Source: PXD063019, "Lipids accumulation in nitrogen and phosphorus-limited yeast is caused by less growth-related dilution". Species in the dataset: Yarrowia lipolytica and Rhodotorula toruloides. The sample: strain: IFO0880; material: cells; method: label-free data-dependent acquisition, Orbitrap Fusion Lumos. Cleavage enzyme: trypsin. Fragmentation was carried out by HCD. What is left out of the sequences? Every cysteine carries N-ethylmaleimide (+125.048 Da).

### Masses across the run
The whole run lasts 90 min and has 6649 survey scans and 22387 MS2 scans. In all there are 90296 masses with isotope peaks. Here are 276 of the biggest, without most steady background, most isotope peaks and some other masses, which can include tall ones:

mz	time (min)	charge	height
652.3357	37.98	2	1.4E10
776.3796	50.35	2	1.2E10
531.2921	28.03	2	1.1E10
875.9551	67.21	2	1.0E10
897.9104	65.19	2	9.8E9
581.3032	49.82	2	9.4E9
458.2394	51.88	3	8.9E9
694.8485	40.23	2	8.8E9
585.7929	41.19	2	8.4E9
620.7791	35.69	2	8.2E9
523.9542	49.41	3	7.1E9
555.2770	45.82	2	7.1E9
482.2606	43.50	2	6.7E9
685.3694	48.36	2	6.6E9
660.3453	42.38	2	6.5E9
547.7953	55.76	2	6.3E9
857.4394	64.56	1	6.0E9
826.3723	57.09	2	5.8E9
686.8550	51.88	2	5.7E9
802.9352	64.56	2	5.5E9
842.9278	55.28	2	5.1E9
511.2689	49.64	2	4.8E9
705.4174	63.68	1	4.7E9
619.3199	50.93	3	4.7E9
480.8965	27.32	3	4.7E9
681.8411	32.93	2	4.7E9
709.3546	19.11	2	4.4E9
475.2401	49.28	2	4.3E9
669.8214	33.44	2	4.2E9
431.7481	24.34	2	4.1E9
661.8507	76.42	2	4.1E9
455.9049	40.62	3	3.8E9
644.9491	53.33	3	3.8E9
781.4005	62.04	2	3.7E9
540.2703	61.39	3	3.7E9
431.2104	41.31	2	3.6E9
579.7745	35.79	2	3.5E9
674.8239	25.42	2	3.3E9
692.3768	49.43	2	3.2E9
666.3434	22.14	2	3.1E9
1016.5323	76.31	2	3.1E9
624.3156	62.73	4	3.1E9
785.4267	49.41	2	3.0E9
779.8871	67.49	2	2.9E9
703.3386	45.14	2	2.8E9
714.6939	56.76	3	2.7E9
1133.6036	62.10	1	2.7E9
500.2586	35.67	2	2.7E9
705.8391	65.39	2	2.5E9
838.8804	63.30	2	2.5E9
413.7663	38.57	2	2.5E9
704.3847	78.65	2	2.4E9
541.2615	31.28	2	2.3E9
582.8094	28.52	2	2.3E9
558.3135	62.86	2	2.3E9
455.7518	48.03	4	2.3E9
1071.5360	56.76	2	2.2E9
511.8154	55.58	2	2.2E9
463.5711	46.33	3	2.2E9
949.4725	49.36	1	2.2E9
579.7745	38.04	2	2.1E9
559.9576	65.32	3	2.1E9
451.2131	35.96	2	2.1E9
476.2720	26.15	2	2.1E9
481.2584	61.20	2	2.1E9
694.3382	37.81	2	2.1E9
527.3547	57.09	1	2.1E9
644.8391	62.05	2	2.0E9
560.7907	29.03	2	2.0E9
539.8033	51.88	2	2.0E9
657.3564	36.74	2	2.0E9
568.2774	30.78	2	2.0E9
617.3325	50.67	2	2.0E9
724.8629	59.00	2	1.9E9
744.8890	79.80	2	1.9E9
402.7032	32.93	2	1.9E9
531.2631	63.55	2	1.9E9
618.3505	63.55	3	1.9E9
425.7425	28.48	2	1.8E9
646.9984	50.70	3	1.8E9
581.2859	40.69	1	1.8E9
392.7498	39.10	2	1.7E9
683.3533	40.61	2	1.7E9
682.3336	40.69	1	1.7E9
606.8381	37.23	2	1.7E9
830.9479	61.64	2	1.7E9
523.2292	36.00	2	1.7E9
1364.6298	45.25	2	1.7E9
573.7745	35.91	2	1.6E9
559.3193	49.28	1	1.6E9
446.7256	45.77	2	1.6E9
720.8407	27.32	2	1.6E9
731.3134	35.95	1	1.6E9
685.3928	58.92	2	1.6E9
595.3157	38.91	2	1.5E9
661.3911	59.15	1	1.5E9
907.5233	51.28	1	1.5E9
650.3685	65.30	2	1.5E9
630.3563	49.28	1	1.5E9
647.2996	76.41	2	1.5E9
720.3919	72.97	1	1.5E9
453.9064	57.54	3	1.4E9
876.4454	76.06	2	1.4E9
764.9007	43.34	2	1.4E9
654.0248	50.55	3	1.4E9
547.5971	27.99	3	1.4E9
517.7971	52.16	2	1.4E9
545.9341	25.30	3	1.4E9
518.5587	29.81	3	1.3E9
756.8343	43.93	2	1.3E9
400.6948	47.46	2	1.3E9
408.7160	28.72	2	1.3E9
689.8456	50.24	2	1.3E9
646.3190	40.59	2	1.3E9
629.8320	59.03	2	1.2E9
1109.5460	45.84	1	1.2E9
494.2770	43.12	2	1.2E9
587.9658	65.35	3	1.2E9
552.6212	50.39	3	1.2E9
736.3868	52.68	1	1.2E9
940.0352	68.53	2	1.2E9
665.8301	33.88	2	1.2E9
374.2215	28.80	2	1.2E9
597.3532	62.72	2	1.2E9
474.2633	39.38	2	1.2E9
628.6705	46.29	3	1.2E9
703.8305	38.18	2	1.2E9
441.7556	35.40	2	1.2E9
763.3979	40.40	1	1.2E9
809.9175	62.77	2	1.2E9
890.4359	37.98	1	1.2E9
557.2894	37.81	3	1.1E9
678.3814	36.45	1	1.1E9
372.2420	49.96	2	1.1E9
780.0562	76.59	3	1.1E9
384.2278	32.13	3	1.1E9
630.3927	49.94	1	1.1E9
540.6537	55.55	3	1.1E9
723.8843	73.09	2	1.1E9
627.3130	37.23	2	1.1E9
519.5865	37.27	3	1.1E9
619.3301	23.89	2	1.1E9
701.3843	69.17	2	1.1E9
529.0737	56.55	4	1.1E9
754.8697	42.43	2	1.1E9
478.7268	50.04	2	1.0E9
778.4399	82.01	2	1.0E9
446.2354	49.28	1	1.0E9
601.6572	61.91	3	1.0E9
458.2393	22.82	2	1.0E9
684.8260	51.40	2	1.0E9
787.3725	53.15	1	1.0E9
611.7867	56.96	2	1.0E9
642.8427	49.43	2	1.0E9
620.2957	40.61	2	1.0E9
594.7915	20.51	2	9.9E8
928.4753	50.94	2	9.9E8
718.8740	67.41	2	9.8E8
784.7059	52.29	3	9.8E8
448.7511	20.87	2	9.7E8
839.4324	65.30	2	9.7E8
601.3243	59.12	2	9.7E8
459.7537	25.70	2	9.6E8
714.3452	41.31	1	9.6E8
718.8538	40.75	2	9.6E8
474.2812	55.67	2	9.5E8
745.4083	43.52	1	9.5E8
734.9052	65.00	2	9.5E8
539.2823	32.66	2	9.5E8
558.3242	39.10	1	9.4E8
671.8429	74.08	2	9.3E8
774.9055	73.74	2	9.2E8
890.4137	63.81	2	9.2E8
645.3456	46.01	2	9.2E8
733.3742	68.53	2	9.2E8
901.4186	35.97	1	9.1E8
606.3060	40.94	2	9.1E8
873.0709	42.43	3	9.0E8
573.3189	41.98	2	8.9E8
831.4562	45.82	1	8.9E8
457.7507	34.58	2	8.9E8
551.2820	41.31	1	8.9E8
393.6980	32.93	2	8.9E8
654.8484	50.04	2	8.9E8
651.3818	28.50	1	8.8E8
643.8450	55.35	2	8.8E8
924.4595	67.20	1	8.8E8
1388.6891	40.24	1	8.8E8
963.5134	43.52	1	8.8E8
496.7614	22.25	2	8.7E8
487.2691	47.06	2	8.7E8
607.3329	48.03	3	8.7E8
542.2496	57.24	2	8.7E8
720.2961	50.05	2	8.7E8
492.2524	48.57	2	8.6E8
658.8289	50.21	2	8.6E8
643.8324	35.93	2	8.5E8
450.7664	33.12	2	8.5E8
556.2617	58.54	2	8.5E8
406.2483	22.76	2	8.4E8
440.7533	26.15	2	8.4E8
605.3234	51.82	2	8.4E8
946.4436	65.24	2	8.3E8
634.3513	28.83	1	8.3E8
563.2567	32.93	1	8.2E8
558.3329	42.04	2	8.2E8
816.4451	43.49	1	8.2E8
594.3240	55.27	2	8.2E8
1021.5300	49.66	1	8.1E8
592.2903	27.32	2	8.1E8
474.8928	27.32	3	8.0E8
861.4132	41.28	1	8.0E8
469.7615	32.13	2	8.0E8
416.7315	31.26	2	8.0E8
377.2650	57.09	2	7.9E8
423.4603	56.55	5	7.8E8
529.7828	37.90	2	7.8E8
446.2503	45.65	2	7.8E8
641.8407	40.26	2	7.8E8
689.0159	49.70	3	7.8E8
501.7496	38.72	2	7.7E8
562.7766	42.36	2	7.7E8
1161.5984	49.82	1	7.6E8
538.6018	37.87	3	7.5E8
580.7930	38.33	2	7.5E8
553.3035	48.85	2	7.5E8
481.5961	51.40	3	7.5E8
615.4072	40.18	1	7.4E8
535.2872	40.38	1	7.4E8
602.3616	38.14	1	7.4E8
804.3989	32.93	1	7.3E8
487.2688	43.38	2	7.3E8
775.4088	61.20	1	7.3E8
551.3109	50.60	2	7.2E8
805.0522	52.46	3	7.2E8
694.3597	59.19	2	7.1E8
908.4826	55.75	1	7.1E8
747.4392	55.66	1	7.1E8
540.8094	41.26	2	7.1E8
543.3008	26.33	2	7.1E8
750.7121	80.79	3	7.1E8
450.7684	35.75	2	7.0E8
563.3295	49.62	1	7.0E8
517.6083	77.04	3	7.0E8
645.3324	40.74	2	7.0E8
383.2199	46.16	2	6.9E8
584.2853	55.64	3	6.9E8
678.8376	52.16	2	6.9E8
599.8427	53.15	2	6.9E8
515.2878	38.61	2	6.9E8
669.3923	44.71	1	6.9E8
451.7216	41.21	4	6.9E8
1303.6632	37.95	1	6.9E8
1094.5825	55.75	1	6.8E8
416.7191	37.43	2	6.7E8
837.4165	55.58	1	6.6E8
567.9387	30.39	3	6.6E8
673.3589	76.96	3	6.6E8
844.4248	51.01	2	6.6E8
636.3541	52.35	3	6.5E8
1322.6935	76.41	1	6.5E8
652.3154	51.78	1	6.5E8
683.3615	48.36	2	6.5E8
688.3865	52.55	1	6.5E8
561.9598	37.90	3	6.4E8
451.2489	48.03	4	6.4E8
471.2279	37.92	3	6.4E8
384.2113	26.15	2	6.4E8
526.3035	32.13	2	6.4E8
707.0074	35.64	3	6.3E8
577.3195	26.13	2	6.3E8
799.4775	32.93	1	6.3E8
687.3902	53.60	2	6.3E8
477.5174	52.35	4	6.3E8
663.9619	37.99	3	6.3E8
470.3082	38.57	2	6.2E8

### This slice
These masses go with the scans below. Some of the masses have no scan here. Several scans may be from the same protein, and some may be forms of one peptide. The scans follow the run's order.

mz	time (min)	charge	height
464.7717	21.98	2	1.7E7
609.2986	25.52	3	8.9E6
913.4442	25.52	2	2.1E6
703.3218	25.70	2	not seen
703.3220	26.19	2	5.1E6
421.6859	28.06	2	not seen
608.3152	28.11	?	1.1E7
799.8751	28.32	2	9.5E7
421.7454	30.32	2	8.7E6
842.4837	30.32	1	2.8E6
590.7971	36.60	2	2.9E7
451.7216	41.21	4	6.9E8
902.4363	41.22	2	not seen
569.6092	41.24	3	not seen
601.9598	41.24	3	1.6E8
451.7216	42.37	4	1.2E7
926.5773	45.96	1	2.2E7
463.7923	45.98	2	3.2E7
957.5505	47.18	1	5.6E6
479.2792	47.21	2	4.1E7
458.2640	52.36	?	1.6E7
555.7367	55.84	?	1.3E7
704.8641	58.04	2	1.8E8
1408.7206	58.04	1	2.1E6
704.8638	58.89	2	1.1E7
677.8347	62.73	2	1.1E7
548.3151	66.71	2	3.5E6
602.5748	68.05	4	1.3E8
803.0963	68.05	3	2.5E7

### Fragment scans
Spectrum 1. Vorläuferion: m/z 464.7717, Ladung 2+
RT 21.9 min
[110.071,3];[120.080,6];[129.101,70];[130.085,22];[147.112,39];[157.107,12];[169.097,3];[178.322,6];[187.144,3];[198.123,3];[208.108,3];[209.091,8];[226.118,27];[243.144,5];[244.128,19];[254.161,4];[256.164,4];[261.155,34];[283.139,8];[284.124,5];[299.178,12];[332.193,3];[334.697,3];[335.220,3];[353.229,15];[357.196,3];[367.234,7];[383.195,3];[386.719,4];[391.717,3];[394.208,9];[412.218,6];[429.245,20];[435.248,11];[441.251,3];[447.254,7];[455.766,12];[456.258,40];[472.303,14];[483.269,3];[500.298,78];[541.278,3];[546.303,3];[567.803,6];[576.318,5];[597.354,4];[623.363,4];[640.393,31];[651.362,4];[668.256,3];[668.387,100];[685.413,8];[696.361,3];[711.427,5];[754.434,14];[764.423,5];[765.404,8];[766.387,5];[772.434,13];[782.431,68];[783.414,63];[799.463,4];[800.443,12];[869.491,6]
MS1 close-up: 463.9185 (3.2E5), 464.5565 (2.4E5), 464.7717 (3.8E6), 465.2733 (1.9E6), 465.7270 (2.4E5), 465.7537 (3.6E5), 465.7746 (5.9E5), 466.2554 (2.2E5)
Fragment ions: 147.112 y1, 261.155 y2, 332.193 y3, 429.245 y4, 576.318 y5, 772.434 y7, 386.719 y7++, 254.161 b2, 353.229 b3, 500.298 b4, 597.354 b5, 299.178 b5++, 668.387 b6, 334.697 b6++, 782.431 b7, 391.717 b7++, 129.101 y1-H2O, 130.085 y1-NH3, 243.144 y2-H2O, 244.128 y2-NH3, 412.218 y4-NH3, 335.220 b3-H2O, 483.269 b4-NH3, 651.362 b6-NH3, 764.423 b7-H2O, 765.404 b7-NH3, 472.303 a4, 640.393 a6, 754.434 a7, 455.766 parent-H2O++, 456.258 parent-NH3++, 169.097 int(PA), 283.139 int(PAN), 441.251 int(PVFP), 120.080 imm F
Top candidate: RPVFPANK (confidence 0.99)
Protein: Threonine dehydratase (FGENESH: predicted gene_2.4, A0A0K3C5L0)

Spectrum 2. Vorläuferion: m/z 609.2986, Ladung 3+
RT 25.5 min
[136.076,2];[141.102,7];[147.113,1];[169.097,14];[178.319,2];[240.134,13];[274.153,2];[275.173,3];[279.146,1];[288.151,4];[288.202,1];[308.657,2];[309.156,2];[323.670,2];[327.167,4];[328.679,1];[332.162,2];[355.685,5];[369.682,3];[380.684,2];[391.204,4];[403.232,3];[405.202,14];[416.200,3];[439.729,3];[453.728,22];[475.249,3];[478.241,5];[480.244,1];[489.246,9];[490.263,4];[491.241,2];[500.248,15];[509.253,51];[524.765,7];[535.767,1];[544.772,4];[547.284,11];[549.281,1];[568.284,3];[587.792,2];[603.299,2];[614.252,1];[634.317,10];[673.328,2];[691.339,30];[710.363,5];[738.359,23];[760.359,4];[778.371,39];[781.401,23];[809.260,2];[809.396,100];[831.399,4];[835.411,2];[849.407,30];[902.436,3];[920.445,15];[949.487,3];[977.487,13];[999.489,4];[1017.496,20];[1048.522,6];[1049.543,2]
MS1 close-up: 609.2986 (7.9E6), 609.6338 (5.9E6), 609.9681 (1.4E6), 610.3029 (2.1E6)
Fragment ions: 147.113 y1, 275.173 y3, 403.232 y5, 490.263 y6, 547.284 y7, 634.317 y8, 691.339 y9, 778.371 y10, 849.407 y11, 920.445 y12, 1017.496 y13, 509.253 y13++, 544.772 y14++, 478.241 b4, 288.151 b5++, 738.359 b6, 369.682 b6++, 809.396 b7, 405.202 b7++, 453.728 b8++, 977.487 b9, 489.246 b9++, 1048.522 b10, 524.765 b10++, 568.284 b11++, 308.657 y8-H2O++, 673.328 y9-H2O, 760.359 y10-H2O, 380.684 y10-H2O++, 831.399 y11-H2O, 416.200 y11-H2O++, 902.436 y12-H2O, 999.489 y13-H2O, 500.248 y13-H2O++, 535.767 y14-H2O++, 279.146 b5-H2O++, 480.244 b9-H2O++, 587.792 b12-H2O++, 710.363 a6, 781.401 a7, 949.487 a9, 603.299 parent-H2O+++, 141.102 int(AP-CO), 169.097 int(AP), 240.134 int(APA), 327.167 int(PAAS), 332.162 int(PYA), 136.076 imm Y
Top candidate: ARYSPYAPAASGSGSGAGAK (confidence 0.99)
Protein: Cysteine-rich PDZ-binding protein (FGENESH: predicted gene_6.55, A0A061BJB9)

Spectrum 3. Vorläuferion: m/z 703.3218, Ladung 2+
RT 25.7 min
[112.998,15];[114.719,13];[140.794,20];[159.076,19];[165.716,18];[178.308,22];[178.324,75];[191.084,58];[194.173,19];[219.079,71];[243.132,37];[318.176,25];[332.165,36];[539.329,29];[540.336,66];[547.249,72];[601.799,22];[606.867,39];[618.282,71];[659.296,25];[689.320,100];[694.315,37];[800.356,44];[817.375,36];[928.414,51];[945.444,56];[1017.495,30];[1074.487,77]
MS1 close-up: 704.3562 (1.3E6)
Fragment ions: 318.176 y4, 547.249 y7, 618.282 y8, 689.320 y9, 817.375 y10, 945.444 y11, 1074.487 y12, 219.079 b2, 332.165 b3, 800.356 y10-NH3, 928.414 y11-NH3, 191.084 a2, 694.315 parent-H2O++, 243.132 int(LE)
Top candidate: SMLEQQAAGGN(+0.98)GGGK (confidence 0.95)
Protein: BY PROTMAP: gi|472581917|gb|EMS19625.1| cell division control protein Cdc45 [Rhodosporidium toruloides NP11] gi|647394962|emb|CDR36198.1| RHTO0S01e16402g1_1 [Rhodosporidium toruloides] (FGENESH: predicted gene_1.750, A0A0K3C5E7)

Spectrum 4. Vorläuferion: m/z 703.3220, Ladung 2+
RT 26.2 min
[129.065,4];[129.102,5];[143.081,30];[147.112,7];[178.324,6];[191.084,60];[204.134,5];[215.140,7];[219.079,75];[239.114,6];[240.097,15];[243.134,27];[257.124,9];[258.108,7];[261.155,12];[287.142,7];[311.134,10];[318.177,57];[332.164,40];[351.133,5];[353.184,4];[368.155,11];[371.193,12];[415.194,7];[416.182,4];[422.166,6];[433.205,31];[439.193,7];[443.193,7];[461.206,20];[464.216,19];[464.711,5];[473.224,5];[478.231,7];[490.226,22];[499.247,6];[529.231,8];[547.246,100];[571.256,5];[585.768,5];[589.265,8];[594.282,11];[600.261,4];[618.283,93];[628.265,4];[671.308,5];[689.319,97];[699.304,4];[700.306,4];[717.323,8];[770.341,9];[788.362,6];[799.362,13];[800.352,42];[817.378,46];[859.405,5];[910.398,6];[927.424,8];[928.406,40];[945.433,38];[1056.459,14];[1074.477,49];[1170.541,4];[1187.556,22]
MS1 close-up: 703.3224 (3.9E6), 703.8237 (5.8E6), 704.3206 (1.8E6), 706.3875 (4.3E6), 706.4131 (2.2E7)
Same precursor as scan 3. Recurring here: scan 3's b3, y4, y7, y8, y9, y10, y11 and y12.
Fragment ions: 147.112 y1, 204.134 y2, 261.155 y3, 318.177 y4, 433.205 y5, 490.226 y6, 547.246 y7, 618.283 y8, 689.319 y9, 817.378 y10, 945.433 y11, 473.224 y11++, 1074.477 y12, 1187.556 y13, 594.282 y13++, 219.079 b2, 332.164 b3, 461.206 b4, 589.265 b5, 717.323 b6, 788.362 b7, 129.102 y1-H2O, 800.352 y10-NH3, 928.406 y11-NH3, 464.711 y11-NH3++, 1056.459 y12-H2O, 529.231 y12-NH3++, 1170.541 y13-NH3, 585.768 y13-NH3++, 443.193 b4-H2O, 571.256 b5-H2O, 770.341 b7-H2O, 191.084 a2, 129.065 int(AG), 143.081 int(AA), 215.140 int(LE-CO), 240.097 int(EQ-H2O), 243.134 int(LE), 257.124 int(QQ), 258.108 int(EQ), 353.184 int(LEQ-H2O), 371.193 int(LEQ), 499.247 int(LEQQ)
Top candidate: SMLEQQAAGGN(+0.98)GGGK (confidence 0.99)
Protein: BY PROTMAP: gi|472581917|gb|EMS19625.1| cell division control protein Cdc45 [Rhodosporidium toruloides NP11] gi|647394962|emb|CDR36198.1| RHTO0S01e16402g1_1 [Rhodosporidium toruloides] (FGENESH: predicted gene_1.750, A0A0K3C5E7)

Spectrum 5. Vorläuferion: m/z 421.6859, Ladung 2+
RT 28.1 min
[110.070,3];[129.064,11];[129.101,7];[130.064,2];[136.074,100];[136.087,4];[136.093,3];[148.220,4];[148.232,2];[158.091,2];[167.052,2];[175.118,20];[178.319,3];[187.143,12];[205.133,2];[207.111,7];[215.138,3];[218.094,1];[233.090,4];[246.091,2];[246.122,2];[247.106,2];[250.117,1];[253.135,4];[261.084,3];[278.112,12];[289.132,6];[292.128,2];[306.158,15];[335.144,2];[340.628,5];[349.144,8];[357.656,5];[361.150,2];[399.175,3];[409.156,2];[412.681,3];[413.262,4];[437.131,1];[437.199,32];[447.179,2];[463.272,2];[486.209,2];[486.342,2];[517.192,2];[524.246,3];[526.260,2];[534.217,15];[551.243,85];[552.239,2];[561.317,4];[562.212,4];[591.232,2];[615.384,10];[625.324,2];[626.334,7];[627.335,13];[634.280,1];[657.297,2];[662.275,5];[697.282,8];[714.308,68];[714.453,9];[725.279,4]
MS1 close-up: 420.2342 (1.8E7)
Fragment ions: 175.118 y1, 306.158 y2, 437.199 y3, 551.243 y4, 714.308 y5, 357.656 y5++, 129.064 b2, 292.128 b3, 158.091 y1-NH3, 289.132 y2-NH3, 534.217 y4-NH3, 697.282 y5-NH3, 349.144 y5-NH3++, 412.681 parent-H2O++, 218.094 int(NM-CO), 246.091 int(NM), 250.117 int(YN-CO), 278.112 int(YN), 409.156 int(YNM), 136.074 imm Y
Top candidate: GAYNMMR (confidence 0.99)
Protein: Threonine dehydratase (FGENESH: predicted gene_2.4, A0A0K3C5L0)

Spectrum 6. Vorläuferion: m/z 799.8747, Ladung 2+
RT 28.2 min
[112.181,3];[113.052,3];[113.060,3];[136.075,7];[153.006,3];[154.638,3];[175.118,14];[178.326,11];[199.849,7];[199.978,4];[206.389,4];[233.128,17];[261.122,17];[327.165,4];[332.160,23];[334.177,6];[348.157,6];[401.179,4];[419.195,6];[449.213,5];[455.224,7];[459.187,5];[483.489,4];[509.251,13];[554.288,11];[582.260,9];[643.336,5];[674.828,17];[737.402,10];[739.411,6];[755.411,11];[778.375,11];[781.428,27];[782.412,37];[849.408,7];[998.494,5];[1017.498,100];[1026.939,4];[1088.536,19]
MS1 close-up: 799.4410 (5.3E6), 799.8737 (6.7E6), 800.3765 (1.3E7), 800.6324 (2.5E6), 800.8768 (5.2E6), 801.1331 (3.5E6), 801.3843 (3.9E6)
Relative to scan 2, the neutral mass is about 227.14 Da lighter. Recurring here: that scan's y10, y11, y13 and y13++. Moved by the same mass: scan 2's b7 to 582.260 (b5 here).
Fragment ions: 778.375 y10, 849.408 y11, 1017.498 y13, 509.251 y13++, 1088.536 y14, 674.828 y16++, 348.157 b3, 582.260 b5, 233.128 int(PY-CO), 261.122 int(PY), 327.165 int(PAAS), 332.160 int(PYA), 419.195 int(SPYA), 136.075 imm Y
Top candidate: YSPYAPAASGSGSGAGAK (confidence 0.90)
Protein: Cysteine-rich PDZ-binding protein (FGENESH: predicted gene_6.55, A0A061BJB9)

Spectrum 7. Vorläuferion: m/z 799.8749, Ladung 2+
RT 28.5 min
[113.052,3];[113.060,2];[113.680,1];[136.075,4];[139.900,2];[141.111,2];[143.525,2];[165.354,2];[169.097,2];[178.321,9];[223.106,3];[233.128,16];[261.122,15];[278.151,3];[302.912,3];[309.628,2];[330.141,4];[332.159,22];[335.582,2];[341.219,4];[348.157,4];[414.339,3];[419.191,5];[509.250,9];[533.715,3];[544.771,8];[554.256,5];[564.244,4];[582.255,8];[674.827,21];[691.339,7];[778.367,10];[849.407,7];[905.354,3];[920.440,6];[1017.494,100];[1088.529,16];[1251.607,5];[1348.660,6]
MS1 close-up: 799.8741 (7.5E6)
Same precursor as scan 6 and at about the same time. The peaks in common include that scan's b3, b5, y10, y11, y13, y13++, y14 and y16++.
Fragment ions: 691.339 y9, 778.367 y10, 849.407 y11, 920.440 y12, 1017.494 y13, 509.250 y13++, 1088.529 y14, 544.771 y14++, 1251.607 y15, 1348.660 y16, 674.827 y16++, 348.157 b3, 582.255 b5, 330.141 b3-H2O, 564.244 b5-H2O, 223.106 a2, 554.256 a5, 169.097 int(AP), 233.128 int(PY-CO), 261.122 int(PY), 332.159 int(PYA), 419.191 int(SPYA), 136.075 imm Y
Top candidate: YSPYAPAASGSGSGAGAK (confidence 0.90)
Protein: Cysteine-rich PDZ-binding protein (FGENESH: predicted gene_6.55, A0A061BJB9)

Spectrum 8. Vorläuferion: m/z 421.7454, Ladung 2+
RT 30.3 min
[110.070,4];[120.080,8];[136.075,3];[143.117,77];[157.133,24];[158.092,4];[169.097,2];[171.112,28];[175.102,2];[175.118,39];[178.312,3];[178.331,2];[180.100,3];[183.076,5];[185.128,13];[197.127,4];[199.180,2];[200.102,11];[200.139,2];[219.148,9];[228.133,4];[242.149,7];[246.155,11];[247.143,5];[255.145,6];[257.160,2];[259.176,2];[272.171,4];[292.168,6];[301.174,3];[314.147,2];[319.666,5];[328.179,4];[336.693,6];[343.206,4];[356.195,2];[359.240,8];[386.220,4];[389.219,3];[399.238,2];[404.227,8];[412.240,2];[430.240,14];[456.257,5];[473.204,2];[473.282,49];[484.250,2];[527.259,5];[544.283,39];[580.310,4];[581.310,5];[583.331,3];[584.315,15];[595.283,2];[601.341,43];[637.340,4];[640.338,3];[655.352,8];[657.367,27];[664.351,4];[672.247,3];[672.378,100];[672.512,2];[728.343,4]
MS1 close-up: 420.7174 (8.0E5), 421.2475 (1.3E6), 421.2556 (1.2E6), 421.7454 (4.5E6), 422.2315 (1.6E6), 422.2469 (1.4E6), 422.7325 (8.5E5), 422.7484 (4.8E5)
Fragment ions: 175.118 y1, 246.155 y2, 359.240 y3, 473.282 y4, 601.341 y5, 301.174 y5++, 672.378 y6, 336.693 y6++, 171.112 b2, 242.149 b3, 484.250 b5, 158.092 y1-NH3, 456.257 y4-NH3, 584.315 y5-NH3, 655.352 y6-NH3, 328.179 y6-NH3++, 580.310 b6-NH3, 143.117 a2, 157.133 int(LA-CO), 185.128 int(LA), 200.102 int(AQ), 200.139 int(NL-CO), 228.133 int(NL), 314.147 int(AQN), 356.195 int(QNL)
Top candidate: GLAQNLAR (confidence 0.99)
Protein: Short-chain dehydrogenase/reductase SDR family protein (FGENESH: predicted gene_7.225, A0A0K3CE12)

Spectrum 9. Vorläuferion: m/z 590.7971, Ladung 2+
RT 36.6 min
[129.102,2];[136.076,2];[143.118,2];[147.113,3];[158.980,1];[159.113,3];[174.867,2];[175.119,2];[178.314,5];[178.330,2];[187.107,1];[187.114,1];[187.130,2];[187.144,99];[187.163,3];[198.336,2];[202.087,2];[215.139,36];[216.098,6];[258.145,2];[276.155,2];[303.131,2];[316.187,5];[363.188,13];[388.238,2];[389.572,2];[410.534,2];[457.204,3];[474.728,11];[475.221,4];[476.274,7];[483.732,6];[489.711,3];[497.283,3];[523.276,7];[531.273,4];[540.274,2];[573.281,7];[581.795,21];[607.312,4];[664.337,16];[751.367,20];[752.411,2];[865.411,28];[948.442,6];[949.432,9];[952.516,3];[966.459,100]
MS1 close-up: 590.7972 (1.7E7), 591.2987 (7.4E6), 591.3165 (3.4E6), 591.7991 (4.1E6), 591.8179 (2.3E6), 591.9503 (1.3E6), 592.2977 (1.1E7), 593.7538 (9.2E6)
Fragment ions: 147.113 y1, 276.155 y2, 363.188 y3, 476.274 y4, 607.312 y5, 664.337 y6, 751.367 y7, 865.411 y8, 966.459 y9, 483.732 y9++, 540.274 y10++, 215.139 b2, 316.187 b3, 129.102 y1-H2O, 258.145 y2-H2O, 948.442 y9-H2O, 949.432 y9-NH3, 474.728 y9-H2O++, 475.221 y9-NH3++, 531.273 y10-H2O++, 187.144 a2, 581.795 parent-H2O++, 216.098 int(TN), 303.131 int(TNS)
Top candidate: TLTNSGMLSEK (confidence 0.99)
Protein: Complex I intermediate-associated protein 30 (CIA30)-domain containing protein (FGENESH: predicted gene_16.56, A0A0K3CNG1)

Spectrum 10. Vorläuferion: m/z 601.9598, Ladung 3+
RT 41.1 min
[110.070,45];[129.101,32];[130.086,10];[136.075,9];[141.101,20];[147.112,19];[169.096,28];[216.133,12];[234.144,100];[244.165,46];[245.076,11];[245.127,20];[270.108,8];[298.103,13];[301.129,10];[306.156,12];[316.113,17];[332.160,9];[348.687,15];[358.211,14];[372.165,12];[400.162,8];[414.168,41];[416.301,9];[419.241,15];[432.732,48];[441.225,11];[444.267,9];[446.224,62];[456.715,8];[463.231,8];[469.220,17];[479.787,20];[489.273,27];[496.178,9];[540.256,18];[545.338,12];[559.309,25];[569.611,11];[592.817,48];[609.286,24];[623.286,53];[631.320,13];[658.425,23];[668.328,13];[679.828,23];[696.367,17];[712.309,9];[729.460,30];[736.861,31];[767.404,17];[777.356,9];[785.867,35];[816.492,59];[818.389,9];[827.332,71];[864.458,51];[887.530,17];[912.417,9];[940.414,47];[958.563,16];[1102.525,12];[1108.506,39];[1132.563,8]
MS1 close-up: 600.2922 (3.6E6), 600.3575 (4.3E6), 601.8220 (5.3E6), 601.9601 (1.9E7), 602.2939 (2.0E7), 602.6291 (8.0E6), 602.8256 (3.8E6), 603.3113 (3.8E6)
Fragment ions: 147.112 y1, 234.144 y2, 446.224 y4, 559.309 y5, 696.367 y6, 348.687 y6++, 767.404 y7, 864.458 y8, 432.732 y8++, 489.273 y9++, 668.328 y13++, 736.861 y14++, 818.389 y15++, 569.611 y16+++, 169.096 b2, 332.160 b3, 469.220 b4, 540.256 b5, 712.309 b7, 827.332 b8, 414.168 b8++, 940.414 b9, 1108.506 b11, 623.286 b12++, 679.828 b13++, 785.867 b15++, 129.101 y1-H2O, 130.086 y1-NH3, 216.133 y2-H2O, 141.101 a2, 441.225 a4, 912.417 a9, 301.129 int(YH), 306.156 int(PAH), 372.165 int(AYH), 419.241 int(LPAH), 463.231 int(HLPD), 631.320 int(PAHLPD), 110.070 imm H, 136.075 imm Y
Top candidate: PAYHAGDDLPAHLPDSK (confidence 0.99)
Protein: Uncharacterized protein (FGENESH: predicted gene_4.153, A0A0K3CH52)

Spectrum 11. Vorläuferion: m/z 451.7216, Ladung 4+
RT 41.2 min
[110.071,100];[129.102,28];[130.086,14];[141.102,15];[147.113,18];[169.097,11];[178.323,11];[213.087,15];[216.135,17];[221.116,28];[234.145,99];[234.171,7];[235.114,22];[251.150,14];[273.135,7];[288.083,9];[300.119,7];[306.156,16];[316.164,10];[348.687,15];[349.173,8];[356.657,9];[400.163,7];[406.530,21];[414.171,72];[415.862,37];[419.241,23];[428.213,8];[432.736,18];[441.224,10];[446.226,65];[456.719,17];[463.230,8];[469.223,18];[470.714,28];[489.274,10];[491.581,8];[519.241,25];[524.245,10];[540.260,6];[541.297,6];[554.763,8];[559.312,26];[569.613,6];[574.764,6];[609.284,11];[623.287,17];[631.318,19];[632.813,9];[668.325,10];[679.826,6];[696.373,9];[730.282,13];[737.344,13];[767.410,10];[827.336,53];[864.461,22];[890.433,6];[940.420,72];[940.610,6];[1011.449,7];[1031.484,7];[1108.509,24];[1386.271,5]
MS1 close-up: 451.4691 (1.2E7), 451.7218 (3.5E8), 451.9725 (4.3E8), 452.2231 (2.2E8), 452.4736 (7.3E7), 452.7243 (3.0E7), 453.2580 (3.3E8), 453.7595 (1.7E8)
Same neutral mass as scan 10, at another charge and at about the same time. Shared peaks include scan 10's y6, y6++, y7, y8, y8++, y9++, y13++ and y16+++.
Fragment ions: 147.113 y1, 234.145 y2, 349.173 y3, 446.226 y4, 559.312 y5, 696.373 y6, 348.687 y6++, 767.410 y7, 864.461 y8, 432.736 y8++, 489.274 y9++, 632.813 y12++, 668.325 y13++, 491.581 y14+++, 569.613 y16+++, 169.097 b2, 469.223 b4, 235.114 b4++, 540.260 b5, 356.657 b7++, 827.336 b8, 414.171 b8++, 940.420 b9, 470.714 b9++, 519.241 b10++, 1108.509 b11, 554.763 b11++, 623.287 b12++, 415.862 b12+++, 679.826 b13++, 524.245 b15+++, 129.102 y1-H2O, 130.086 y1-NH3, 216.135 y2-H2O, 428.213 y4-H2O, 541.297 y5-H2O, 141.102 a2, 441.224 a4, 213.087 int(PD), 251.150 int(HL), 288.083 int(GDD), 300.119 int(PDS), 306.156 int(PAH), 419.241 int(LPAH), 463.230 int(HLPD), 631.318 int(PAHLPD), 110.071 imm H
Top candidate: PAYHAGDDLPAHLPDSK (confidence 0.99)
Protein: Uncharacterized protein (FGENESH: predicted gene_4.153, A0A0K3CH52)

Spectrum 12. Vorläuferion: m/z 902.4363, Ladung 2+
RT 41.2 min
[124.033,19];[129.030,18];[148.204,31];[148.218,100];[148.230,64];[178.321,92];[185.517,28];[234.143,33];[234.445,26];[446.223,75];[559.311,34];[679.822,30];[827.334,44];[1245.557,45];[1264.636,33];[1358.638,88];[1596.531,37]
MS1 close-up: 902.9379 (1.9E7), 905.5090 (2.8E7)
Same neutral mass as scan 10, in a different charge state and at about the same time. The peaks in common include that scan's b8, b13++, y2, y4 and y5.
Fragment ions: 234.143 y2, 446.223 y4, 559.311 y5, 1264.636 y12, 827.334 b8, 1245.557 b12, 1358.638 b13, 679.822 b13++
Top candidate: PAYHAGDDLPAHLPDSK (confidence 0.90)
Protein: Uncharacterized protein (FGENESH: predicted gene_4.153, A0A0K3CH52)

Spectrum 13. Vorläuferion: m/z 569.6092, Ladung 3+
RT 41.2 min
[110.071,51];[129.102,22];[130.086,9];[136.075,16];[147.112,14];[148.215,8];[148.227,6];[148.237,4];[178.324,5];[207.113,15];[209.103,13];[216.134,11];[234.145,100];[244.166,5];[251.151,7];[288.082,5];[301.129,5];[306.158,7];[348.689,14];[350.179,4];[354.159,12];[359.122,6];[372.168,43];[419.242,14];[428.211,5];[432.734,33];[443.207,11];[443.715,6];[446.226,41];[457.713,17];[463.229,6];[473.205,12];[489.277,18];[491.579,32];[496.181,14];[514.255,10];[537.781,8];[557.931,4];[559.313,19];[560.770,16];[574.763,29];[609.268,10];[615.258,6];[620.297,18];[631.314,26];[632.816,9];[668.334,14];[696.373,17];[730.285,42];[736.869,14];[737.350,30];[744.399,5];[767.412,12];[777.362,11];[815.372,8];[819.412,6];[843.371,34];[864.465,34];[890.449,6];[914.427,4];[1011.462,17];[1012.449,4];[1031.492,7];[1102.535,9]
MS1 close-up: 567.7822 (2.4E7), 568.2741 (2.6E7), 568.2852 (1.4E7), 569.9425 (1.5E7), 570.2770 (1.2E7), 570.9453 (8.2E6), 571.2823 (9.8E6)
Relative to scan 11, this peptide measures about 97.05 Da lighter. Shared peaks include that scan's y6++, y7, y8, y8++, y9++, y12++, y13++ and y14+++. Shifted by that mass: that scan's b4 to 372.168 (b3 here), b5 to 443.207 (b4 here), b8 to 730.285 (b7 here), b9 to 843.371 (b8 here), b11 to 1011.462 (b10 here).
Fragment ions: 147.112 y1, 234.145 y2, 446.226 y4, 559.313 y5, 696.373 y6, 348.689 y6++, 767.412 y7, 864.465 y8, 432.734 y8++, 489.277 y9++, 632.816 y12++, 668.334 y13++, 736.869 y14++, 491.579 y14+++, 372.168 b3, 443.207 b4, 615.258 b6, 730.285 b7, 843.371 b8, 1011.462 b10, 574.763 b11++, 631.314 b12++, 737.350 b14++, 129.102 y1-H2O, 130.086 y1-NH3, 216.134 y2-H2O, 428.211 y4-H2O, 537.781 y10-H2O++, 354.159 b3-H2O, 207.113 a2, 815.372 a8, 209.103 int(HA), 251.151 int(HL), 301.129 int(YH), 306.158 int(PAH), 359.122 int(AGDD), 419.242 int(LPAH), 110.071 imm H, 136.075 imm Y
Top candidate: AYHAGDDLPAHLPDSK (confidence 0.99)
Protein: Uncharacterized protein (FGENESH: predicted gene_4.153, A0A0K3CH52)

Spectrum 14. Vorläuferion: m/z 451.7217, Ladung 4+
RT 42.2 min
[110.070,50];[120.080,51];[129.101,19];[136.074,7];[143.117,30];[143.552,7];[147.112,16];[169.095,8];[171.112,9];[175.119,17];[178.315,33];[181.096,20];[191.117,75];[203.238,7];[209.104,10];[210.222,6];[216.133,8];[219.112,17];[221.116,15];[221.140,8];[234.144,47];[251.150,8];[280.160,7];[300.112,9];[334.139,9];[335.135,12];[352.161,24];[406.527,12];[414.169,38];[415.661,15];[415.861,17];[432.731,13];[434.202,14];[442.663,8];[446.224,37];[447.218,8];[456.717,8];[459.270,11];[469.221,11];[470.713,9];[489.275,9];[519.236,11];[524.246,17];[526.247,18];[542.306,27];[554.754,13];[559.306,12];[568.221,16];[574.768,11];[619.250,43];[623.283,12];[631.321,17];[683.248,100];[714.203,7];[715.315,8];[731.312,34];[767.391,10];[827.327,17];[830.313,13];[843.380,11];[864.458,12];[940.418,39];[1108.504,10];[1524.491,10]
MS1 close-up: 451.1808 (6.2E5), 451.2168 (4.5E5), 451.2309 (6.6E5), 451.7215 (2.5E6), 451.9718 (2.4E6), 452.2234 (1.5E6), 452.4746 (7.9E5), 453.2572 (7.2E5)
Same neutral mass as scan 10, in a different charge state. The peaks in common include that scan's y1, y2, y4, y5, y7, y8, y8++ and y9++.
Fragment ions: 147.112 y1, 234.144 y2, 446.224 y4, 559.306 y5, 280.160 y5++, 767.391 y7, 864.458 y8, 432.731 y8++, 489.275 y9++, 169.095 b2, 469.221 b4, 827.327 b8, 414.169 b8++, 940.418 b9, 470.713 b9++, 519.236 b10++, 1108.504 b11, 554.754 b11++, 623.283 b12++, 415.861 b12+++, 524.246 b15+++, 129.101 y1-H2O, 216.133 y2-H2O, 447.218 parent-H2O++++, 631.321 int(PAHLPD), 110.070 imm H, 136.074 imm Y
Top candidate: PAYHAGDDLPAHLPDSK (confidence 0.99)
Protein: Uncharacterized protein (FGENESH: predicted gene_4.153, A0A0K3CH52)

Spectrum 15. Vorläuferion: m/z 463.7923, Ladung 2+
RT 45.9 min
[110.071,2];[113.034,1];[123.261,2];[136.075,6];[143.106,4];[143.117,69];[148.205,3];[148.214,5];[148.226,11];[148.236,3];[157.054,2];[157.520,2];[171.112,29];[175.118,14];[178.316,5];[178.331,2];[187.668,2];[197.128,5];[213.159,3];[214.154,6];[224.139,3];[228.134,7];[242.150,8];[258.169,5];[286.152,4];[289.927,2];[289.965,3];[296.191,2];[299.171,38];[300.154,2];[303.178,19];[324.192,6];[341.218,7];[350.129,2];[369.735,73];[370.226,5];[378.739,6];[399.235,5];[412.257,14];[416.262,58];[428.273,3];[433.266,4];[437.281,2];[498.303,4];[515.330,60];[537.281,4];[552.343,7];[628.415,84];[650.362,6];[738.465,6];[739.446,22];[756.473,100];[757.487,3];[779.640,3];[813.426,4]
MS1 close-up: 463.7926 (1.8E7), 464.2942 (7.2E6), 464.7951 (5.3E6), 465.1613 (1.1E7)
Fragment ions: 175.118 y1, 303.178 y2, 416.262 y3, 515.330 y4, 258.169 y4++, 628.415 y5, 756.473 y6, 378.739 y6++, 428.273 y7++, 171.112 b2, 299.171 b3, 412.257 b4, 286.152 y2-NH3, 399.235 y3-NH3, 498.303 y4-NH3, 739.446 y6-NH3, 370.226 y6-NH3++, 143.117 a2, 213.159 int(LV), 214.154 int(QL-CO), 228.134 int(VQ), 242.150 int(QL), 341.218 int(VQL)
Top candidate: AVQLVLQR (confidence 0.99)
Protein: THO complex subunit 1 transcription elongation factor-domain containing protein (FGENESH: predicted gene_10.96, A0A0K3CKD5)

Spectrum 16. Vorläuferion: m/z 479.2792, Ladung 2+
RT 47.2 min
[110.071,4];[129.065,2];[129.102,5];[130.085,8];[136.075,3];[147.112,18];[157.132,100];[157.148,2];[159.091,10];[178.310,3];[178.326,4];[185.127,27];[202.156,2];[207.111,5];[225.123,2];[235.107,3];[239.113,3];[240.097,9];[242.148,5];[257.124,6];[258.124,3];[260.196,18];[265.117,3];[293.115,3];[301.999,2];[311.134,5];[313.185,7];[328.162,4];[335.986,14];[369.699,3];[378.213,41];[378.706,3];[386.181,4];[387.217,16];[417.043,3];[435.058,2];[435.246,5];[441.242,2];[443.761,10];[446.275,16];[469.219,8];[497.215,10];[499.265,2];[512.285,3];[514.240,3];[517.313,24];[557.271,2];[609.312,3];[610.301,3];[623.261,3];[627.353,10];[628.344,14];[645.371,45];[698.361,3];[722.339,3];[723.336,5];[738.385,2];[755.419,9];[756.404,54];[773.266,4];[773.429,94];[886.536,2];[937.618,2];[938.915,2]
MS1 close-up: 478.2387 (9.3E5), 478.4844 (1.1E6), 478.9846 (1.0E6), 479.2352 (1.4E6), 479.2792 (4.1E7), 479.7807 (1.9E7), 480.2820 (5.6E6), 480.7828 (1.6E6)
Fragment ions: 147.112 y1, 260.196 y2, 446.275 y3, 517.313 y4, 645.371 y5, 773.429 y6, 387.217 y6++, 443.761 y7++, 185.127 b2, 313.185 b3, 441.242 b4, 512.285 b5, 698.361 b6, 129.102 y1-H2O, 130.085 y1-NH3, 628.344 y5-NH3, 756.404 y6-NH3, 378.706 y6-NH3++, 435.246 y7-NH3++, 157.132 a2, 242.148 int(LQ), 257.124 int(QQ), 258.124 int(AW), 328.162 int(QQA), 386.181 int(QAW), 499.265 int(QAWL), 514.240 int(QQAW), 159.091 imm W
Top candidate: ALQQAWLK (confidence 0.99)
Protein: BY PROTMAP: gi|472587347|gb|EMS24846.1| acyltransferase domain-containing protein [Rhodosporidium toruloides NP11] gi|647401276|emb|CDR47404.1| RHTO0S14e03202g1_1 [Rhodosporidium toruloides] (FGENESH: predicted gene_2.632, A0A0K3CAC5)

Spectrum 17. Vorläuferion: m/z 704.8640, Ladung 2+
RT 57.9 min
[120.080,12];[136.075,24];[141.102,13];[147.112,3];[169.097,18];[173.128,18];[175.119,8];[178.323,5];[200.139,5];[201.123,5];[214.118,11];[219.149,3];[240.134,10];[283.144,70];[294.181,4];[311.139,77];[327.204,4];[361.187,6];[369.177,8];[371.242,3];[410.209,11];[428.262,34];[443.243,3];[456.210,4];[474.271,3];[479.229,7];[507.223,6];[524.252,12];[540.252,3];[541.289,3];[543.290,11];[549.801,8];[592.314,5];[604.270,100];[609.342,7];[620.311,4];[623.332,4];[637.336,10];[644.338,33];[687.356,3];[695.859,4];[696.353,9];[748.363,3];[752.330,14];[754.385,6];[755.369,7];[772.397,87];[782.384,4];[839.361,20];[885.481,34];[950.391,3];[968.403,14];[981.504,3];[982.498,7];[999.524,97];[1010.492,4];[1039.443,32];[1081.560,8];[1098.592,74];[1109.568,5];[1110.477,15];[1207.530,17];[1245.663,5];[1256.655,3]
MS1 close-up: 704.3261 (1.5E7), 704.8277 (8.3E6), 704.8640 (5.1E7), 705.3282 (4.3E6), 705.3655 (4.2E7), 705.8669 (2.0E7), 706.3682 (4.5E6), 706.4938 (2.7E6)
Fragment ions: 175.119 y1, 371.242 y3, 428.262 y4, 543.290 y5, 644.338 y6, 772.397 y7, 885.481 y8, 443.243 y8++, 999.524 y9, 1098.592 y10, 549.801 y10++, 1245.663 y11, 623.332 y11++, 311.139 b2, 410.209 b3, 524.252 b4, 637.336 b5, 754.385 y7-H2O, 755.369 y7-NH3, 982.498 y9-NH3, 1081.560 y10-NH3, 541.289 y10-NH3++, 507.223 b4-NH3, 620.311 b5-NH3, 748.363 b6-NH3, 283.144 a2, 609.342 a5, 695.859 parent-H2O++, 696.353 parent-NH3++, 214.118 int(VN), 327.204 int(VNI), 361.187 int(FVN), 369.177 int(DGPV), 474.271 int(FVNI), 120.080 imm F, 136.075 imm Y
Top candidate: YFVNIQTDGPVR (confidence 0.99)
Protein: Complex I intermediate-associated protein 30 (CIA30)-domain containing protein (FGENESH: predicted gene_16.56, A0A0K3CNG1)

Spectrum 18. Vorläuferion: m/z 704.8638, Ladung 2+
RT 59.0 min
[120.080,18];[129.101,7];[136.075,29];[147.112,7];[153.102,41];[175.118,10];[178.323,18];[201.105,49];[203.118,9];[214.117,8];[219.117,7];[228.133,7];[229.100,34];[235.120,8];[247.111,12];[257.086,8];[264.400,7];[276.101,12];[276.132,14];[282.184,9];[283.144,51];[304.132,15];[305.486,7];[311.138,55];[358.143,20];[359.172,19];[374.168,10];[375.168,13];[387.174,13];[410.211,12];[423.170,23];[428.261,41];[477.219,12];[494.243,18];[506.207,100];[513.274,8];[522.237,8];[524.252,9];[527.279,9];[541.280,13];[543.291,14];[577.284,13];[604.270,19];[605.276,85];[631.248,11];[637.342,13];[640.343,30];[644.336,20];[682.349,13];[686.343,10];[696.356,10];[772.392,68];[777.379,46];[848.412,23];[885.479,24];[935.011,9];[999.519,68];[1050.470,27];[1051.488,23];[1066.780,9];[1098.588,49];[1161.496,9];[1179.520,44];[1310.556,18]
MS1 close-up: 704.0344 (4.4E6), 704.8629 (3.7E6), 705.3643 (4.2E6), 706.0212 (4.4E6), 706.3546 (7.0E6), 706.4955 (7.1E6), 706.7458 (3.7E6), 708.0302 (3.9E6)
The same precursor as scan 17. The peaks in common include scan 17's y1, y4, y5, y6, y7, y8, y9 and y10.
Fragment ions: 175.118 y1, 428.261 y4, 543.291 y5, 644.336 y6, 772.392 y7, 885.479 y8, 999.519 y9, 1098.588 y10, 311.138 b2, 410.211 b3, 524.252 b4, 637.342 b5, 541.280 y10-NH3++, 283.144 a2, 696.356 parent-NH3++, 120.080 imm F, 136.075 imm Y
Top candidate: YFVNIQTDGPVR (confidence 0.99)
Protein: Complex I intermediate-associated protein 30 (CIA30)-domain containing protein (FGENESH: predicted gene_16.56, A0A0K3CNG1)

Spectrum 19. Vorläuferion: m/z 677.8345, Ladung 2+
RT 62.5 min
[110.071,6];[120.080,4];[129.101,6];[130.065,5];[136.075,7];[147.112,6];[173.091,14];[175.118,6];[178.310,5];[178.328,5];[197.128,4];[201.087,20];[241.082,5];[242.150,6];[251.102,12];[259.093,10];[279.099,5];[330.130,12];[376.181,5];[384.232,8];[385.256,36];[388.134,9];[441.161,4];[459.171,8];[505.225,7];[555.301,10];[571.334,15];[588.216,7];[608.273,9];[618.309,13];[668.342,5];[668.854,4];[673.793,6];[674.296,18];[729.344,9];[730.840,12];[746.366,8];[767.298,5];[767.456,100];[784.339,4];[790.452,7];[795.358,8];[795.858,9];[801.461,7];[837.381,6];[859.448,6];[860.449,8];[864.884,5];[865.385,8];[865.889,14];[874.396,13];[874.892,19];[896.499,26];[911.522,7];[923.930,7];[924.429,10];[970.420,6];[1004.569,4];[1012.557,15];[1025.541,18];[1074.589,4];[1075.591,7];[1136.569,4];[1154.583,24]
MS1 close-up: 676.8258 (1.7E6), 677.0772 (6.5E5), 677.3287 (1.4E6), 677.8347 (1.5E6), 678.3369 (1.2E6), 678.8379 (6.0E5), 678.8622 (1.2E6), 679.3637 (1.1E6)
Fragment ions: 175.118 y1, 385.256 y3, 571.334 y4, 767.456 y6, 384.232 y6++, 896.499 y7, 1025.541 y8, 1154.583 y9, 201.087 b2, 330.130 b3, 459.171 b4, 588.216 b5, 784.339 b7, 970.420 b8, 1136.569 y9-H2O, 441.161 b4-H2O, 173.091 a2, 197.128 int(PV), 241.082 int(EE-H2O), 259.093 int(EE), 388.134 int(EEE)
Top candidate: AEEEEPVWPLR (confidence 0.99)
Protein: Protein phosphatase 1 regulatory subunit 7 (FGENESH: predicted gene_8.81, A0A0K3CIQ9)

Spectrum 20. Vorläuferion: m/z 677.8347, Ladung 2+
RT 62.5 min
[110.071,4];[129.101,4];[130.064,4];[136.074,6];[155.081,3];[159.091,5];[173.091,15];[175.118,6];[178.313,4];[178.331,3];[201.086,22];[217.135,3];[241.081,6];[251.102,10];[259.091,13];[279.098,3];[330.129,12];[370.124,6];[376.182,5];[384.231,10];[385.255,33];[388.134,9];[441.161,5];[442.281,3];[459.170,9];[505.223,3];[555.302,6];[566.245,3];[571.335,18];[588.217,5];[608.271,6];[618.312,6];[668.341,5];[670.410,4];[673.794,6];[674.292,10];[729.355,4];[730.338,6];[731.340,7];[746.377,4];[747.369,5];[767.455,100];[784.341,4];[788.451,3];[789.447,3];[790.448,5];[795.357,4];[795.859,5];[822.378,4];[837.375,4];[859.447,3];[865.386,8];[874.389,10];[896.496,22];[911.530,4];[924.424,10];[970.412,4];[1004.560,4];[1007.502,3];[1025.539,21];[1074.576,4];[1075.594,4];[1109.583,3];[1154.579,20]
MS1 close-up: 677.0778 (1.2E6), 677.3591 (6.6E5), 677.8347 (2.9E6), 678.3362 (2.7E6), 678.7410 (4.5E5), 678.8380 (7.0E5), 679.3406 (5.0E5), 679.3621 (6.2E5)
The same precursor as scan 19 and at about the same time. The peaks in common include that scan's y1, y3, y4, y6, y6++, y7, y8 and y9.
Fragment ions: 175.118 y1, 385.255 y3, 571.335 y4, 767.455 y6, 384.231 y6++, 896.496 y7, 1025.539 y8, 1154.579 y9, 201.086 b2, 330.129 b3, 459.170 b4, 588.217 b5, 784.341 b7, 970.412 b8, 441.161 b4-H2O, 173.091 a2, 241.081 int(EE-H2O), 259.091 int(EE), 370.124 int(EEE-H2O), 388.134 int(EEE), 159.091 imm W
Top candidate: AEEEEPVWPLR (confidence 0.99)
Protein: Protein phosphatase 1 regulatory subunit 7 (FGENESH: predicted gene_8.81, A0A0K3CIQ9)

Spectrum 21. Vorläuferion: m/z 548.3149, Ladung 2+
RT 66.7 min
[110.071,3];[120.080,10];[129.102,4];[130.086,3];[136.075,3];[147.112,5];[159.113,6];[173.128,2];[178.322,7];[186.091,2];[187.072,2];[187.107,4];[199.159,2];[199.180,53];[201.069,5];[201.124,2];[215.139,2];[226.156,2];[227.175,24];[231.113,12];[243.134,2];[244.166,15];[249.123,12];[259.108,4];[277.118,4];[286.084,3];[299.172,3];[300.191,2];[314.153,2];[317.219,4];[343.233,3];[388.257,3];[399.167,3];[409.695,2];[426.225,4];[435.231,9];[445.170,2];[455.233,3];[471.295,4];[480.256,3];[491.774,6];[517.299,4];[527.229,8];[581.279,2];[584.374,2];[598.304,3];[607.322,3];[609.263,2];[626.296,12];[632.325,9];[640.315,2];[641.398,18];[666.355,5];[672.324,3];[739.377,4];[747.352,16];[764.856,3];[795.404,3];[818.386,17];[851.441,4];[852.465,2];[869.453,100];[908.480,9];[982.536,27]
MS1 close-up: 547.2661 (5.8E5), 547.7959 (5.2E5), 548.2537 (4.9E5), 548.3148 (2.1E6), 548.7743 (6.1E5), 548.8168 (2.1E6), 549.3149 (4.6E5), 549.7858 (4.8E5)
Fragment ions: 147.112 y1, 244.166 y2, 343.233 y3, 471.295 y4, 584.374 y5, 641.398 y6, 869.453 y7, 435.231 y7++, 982.536 y8, 491.774 y8++, 227.175 b2, 455.233 b3, 852.465 b7, 129.102 y1-H2O, 130.086 y1-NH3, 226.156 y2-H2O, 607.322 b5-H2O, 199.180 a2, 286.084 int(CG), 299.172 int(GIQ), 399.167 int(LCG), 527.229 int(CGIQ)
Top candidate: ILCGIQVPK (confidence 0.99)
Protein: Threonine dehydratase (FGENESH: predicted gene_2.4, A0A0K3C5L0)

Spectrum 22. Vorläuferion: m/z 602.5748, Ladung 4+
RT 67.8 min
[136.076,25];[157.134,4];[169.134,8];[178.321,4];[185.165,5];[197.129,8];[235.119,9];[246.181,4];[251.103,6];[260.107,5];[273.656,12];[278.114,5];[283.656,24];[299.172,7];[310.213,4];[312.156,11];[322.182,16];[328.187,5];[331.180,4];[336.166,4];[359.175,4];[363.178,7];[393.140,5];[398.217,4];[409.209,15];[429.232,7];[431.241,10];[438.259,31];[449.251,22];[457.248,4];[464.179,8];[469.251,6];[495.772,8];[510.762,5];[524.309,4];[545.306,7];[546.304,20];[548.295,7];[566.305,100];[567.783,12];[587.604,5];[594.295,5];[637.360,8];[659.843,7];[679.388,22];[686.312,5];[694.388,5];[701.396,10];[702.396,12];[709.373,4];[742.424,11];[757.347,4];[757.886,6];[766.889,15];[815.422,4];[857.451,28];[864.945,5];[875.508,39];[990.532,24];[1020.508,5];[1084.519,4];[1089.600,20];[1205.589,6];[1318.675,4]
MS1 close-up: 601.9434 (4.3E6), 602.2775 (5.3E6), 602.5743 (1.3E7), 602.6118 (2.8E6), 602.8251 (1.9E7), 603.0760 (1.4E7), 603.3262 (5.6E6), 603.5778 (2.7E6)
Fragment ions: 398.217 y4, 469.251 y5, 566.305 y6, 283.656 y6++, 679.388 y7, 875.508 y9, 438.259 y9++, 990.532 y10, 495.772 y10++, 1089.600 y11, 545.306 y11++, 637.360 y13++, 694.388 y14++, 235.119 b2, 336.166 b3, 449.251 b4, 546.304 b5, 273.656 b5++, 322.182 b6++, 742.424 b7, 857.451 b8, 429.232 b8++, 1020.508 b9, 510.762 b9++, 567.783 b10++, 1205.589 b11, 1318.675 b12, 659.843 b12++, 709.373 b13++, 766.889 b14++, 815.422 b15++, 864.945 b16++, 431.241 b4-H2O, 594.295 b11-H2O++, 757.886 b14-H2O++, 169.134 int(PV-CO), 197.129 int(PV), 278.114 int(YN), 299.172 int(NAI), 310.213 int(PVI), 312.156 int(PVD), 328.187 int(IVD), 363.178 int(PAGH), 393.140 int(DYN), 409.209 int(PPVD), 464.179 int(DYNA), 686.312 int(PPVDYN), 136.076 imm Y
Top candidate: PHTLPPVDYNAIVDPVIPAGHGK (confidence 0.99)
Protein: Uncharacterized protein (FGENESH: predicted gene_4.153, A0A0K3CH52)

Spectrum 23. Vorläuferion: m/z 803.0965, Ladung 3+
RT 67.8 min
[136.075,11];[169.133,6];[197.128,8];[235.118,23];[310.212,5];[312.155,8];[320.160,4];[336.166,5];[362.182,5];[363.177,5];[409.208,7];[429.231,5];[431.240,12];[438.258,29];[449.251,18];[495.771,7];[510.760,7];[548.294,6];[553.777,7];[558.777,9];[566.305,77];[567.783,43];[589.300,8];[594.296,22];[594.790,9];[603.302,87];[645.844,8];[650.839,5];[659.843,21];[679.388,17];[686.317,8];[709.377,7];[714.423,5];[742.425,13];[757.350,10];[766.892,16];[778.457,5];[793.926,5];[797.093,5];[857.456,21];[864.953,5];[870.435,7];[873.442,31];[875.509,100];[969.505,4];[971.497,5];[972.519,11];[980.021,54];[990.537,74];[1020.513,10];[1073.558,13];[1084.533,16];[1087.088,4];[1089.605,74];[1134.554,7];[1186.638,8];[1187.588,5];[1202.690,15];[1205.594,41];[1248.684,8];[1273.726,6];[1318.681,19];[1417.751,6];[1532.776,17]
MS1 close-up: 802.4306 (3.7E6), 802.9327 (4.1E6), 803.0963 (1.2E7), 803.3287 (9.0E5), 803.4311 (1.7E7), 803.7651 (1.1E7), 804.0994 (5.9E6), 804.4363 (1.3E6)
The same neutral mass as scan 22, at another charge and at about the same time. Shared peaks include scan 22's b16++, y6, y7, y9, y9++, y10, y10++ and y11.
Fragment ions: 566.305 y6, 679.388 y7, 778.457 y8, 875.509 y9, 438.258 y9++, 990.537 y10, 495.771 y10++, 1089.605 y11, 1202.690 y12, 1273.726 y13, 980.021 y19++, 1087.088 y21++, 235.118 b2, 336.166 b3, 449.251 b4, 742.425 b7, 857.456 b8, 429.231 b8++, 1020.513 b9, 510.760 b9++, 1134.554 b10, 567.783 b10++, 1205.594 b11, 603.302 b11++, 1318.681 b12, 659.843 b12++, 1417.751 b13, 709.377 b13++, 1532.776 b14, 766.892 b14++, 864.953 b16++, 972.519 y10-H2O, 431.240 b4-H2O, 558.777 b10-H2O++, 1187.588 b11-H2O, 594.296 b11-H2O++, 594.790 b11-NH3++, 650.839 b12-H2O++, 797.093 parent-H2O+++, 169.133 int(PV-CO), 197.128 int(PV), 310.212 int(PVI), 312.155 int(PVD), 363.177 int(PAGH), 409.208 int(PPVD), 686.317 int(PPVDYN), 136.075 imm Y
Top candidate: PHTLPPVDYNAIVDPVIPAGHGK (confidence 0.99)
Protein: Uncharacterized protein (FGENESH: predicted gene_4.153, A0A0K3CH52)

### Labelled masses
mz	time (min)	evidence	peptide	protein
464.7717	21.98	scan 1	RPVFPANK	Threonine dehydratase (A0A0K3C5L0)
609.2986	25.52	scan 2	ARYSPYAPAASGSGSGAGAK	Cysteine-rich PDZ-binding protein (A0A061BJB9)
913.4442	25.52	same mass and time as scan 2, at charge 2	ARYSPYAPAASGSGSGAGAK	Cysteine-rich PDZ-binding protein (A0A061BJB9)
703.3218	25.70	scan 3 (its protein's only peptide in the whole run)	SMLEQQAAGGN(+0.98)GGGK	BY PROTMAP: gi|472581917|gb|EMS19625.1| cell division control protein Cdc45 [Rhodosporidium toruloides NP11] gi|647394962|emb|CDR36198.1| RHTO0S01e16402g1_1 [Rhodosporidium toruloides] (A0A0K3C5E7) (rests on one peptide)
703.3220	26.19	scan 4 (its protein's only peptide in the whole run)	SMLEQQAAGGN(+0.98)GGGK	BY PROTMAP: gi|472581917|gb|EMS19625.1| cell division control protein Cdc45 [Rhodosporidium toruloides NP11] gi|647394962|emb|CDR36198.1| RHTO0S01e16402g1_1 [Rhodosporidium toruloides] (A0A0K3C5E7) (rests on one peptide)
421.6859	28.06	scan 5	GAYNMMR	Threonine dehydratase (A0A0K3C5L0)
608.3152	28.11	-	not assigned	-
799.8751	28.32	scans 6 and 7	YSPYAPAASGSGSGAGAK	Cysteine-rich PDZ-binding protein (A0A061BJB9)
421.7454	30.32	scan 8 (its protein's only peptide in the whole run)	GLAQNLAR	Short-chain dehydrogenase/reductase SDR family protein (A0A0K3CE12) (rests on one peptide)
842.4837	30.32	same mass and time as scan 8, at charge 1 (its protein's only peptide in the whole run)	GLAQNLAR	Short-chain dehydrogenase/reductase SDR family protein (A0A0K3CE12) (rests on one peptide)
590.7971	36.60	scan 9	TLTNSGMLSEK	Complex I intermediate-associated protein 30 (CIA30)-domain containing protein (A0A0K3CNG1)
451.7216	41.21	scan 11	PAYHAGDDLPAHLPDSK	Uncharacterized protein (A0A0K3CH52)
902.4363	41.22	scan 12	PAYHAGDDLPAHLPDSK	Uncharacterized protein (A0A0K3CH52)
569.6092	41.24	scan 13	AYHAGDDLPAHLPDSK	Uncharacterized protein (A0A0K3CH52)
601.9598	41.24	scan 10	PAYHAGDDLPAHLPDSK	Uncharacterized protein (A0A0K3CH52)
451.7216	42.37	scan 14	PAYHAGDDLPAHLPDSK	Uncharacterized protein (A0A0K3CH52)
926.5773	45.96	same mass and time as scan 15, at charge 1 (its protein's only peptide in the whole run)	AVQLVLQR	THO complex subunit 1 transcription elongation factor-domain containing protein (A0A0K3CKD5) (rests on one peptide)
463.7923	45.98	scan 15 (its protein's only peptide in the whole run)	AVQLVLQR	THO complex subunit 1 transcription elongation factor-domain containing protein (A0A0K3CKD5) (rests on one peptide)
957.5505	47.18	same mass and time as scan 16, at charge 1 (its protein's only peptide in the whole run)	ALQQAWLK	BY PROTMAP: gi|472587347|gb|EMS24846.1| acyltransferase domain-containing protein [Rhodosporidium toruloides NP11] gi|647401276|emb|CDR47404.1| RHTO0S14e03202g1_1 [Rhodosporidium toruloides] (A0A0K3CAC5) (rests on one peptide)
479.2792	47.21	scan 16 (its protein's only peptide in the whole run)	ALQQAWLK	BY PROTMAP: gi|472587347|gb|EMS24846.1| acyltransferase domain-containing protein [Rhodosporidium toruloides NP11] gi|647401276|emb|CDR47404.1| RHTO0S14e03202g1_1 [Rhodosporidium toruloides] (A0A0K3CAC5) (rests on one peptide)
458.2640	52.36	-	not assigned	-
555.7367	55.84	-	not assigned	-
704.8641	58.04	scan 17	YFVNIQTDGPVR	Complex I intermediate-associated protein 30 (CIA30)-domain containing protein (A0A0K3CNG1)
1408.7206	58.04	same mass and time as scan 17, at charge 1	YFVNIQTDGPVR	Complex I intermediate-associated protein 30 (CIA30)-domain containing protein (A0A0K3CNG1)
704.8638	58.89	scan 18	YFVNIQTDGPVR	Complex I intermediate-associated protein 30 (CIA30)-domain containing protein (A0A0K3CNG1)
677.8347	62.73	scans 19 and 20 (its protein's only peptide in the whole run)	AEEEEPVWPLR	Protein phosphatase 1 regulatory subunit 7 (A0A0K3CIQ9) (rests on one peptide)
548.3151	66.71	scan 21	ILCGIQVPK	Threonine dehydratase (A0A0K3C5L0)
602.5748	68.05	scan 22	PHTLPPVDYNAIVDPVIPAGHGK	Uncharacterized protein (A0A0K3CH52)
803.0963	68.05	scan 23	PHTLPPVDYNAIVDPVIPAGHGK	Uncharacterized protein (A0A0K3CH52)

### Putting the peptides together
- Scans 1, 5 and 21: 3 peptides of Threonine dehydratase (FGENESH: predicted gene_2.4, A0A0K3C5L0). These scans cover residues 61-68, 137-143 and 579-587 of its 628 residues.
- Scans 2, 6 and 7: 2 peptides of Cysteine-rich PDZ-binding protein (FGENESH: predicted gene_6.55, A0A061BJB9). These scans cover residues 41-60 of its 124 residues.
- Scans 9, 17 and 18: 2 peptides of Complex I intermediate-associated protein 30 (CIA30)-domain containing protein (FGENESH: predicted gene_16.56, A0A0K3CNG1). These scans cover residues 137-148 and 181-191 of its 249 residues.
- Scans 10, 11, 12, 13, 14, 22 and 23: 3 peptides of Uncharacterized protein (FGENESH: predicted gene_4.153, A0A0K3CH52). These scans cover residues 2-41 of its 236 residues.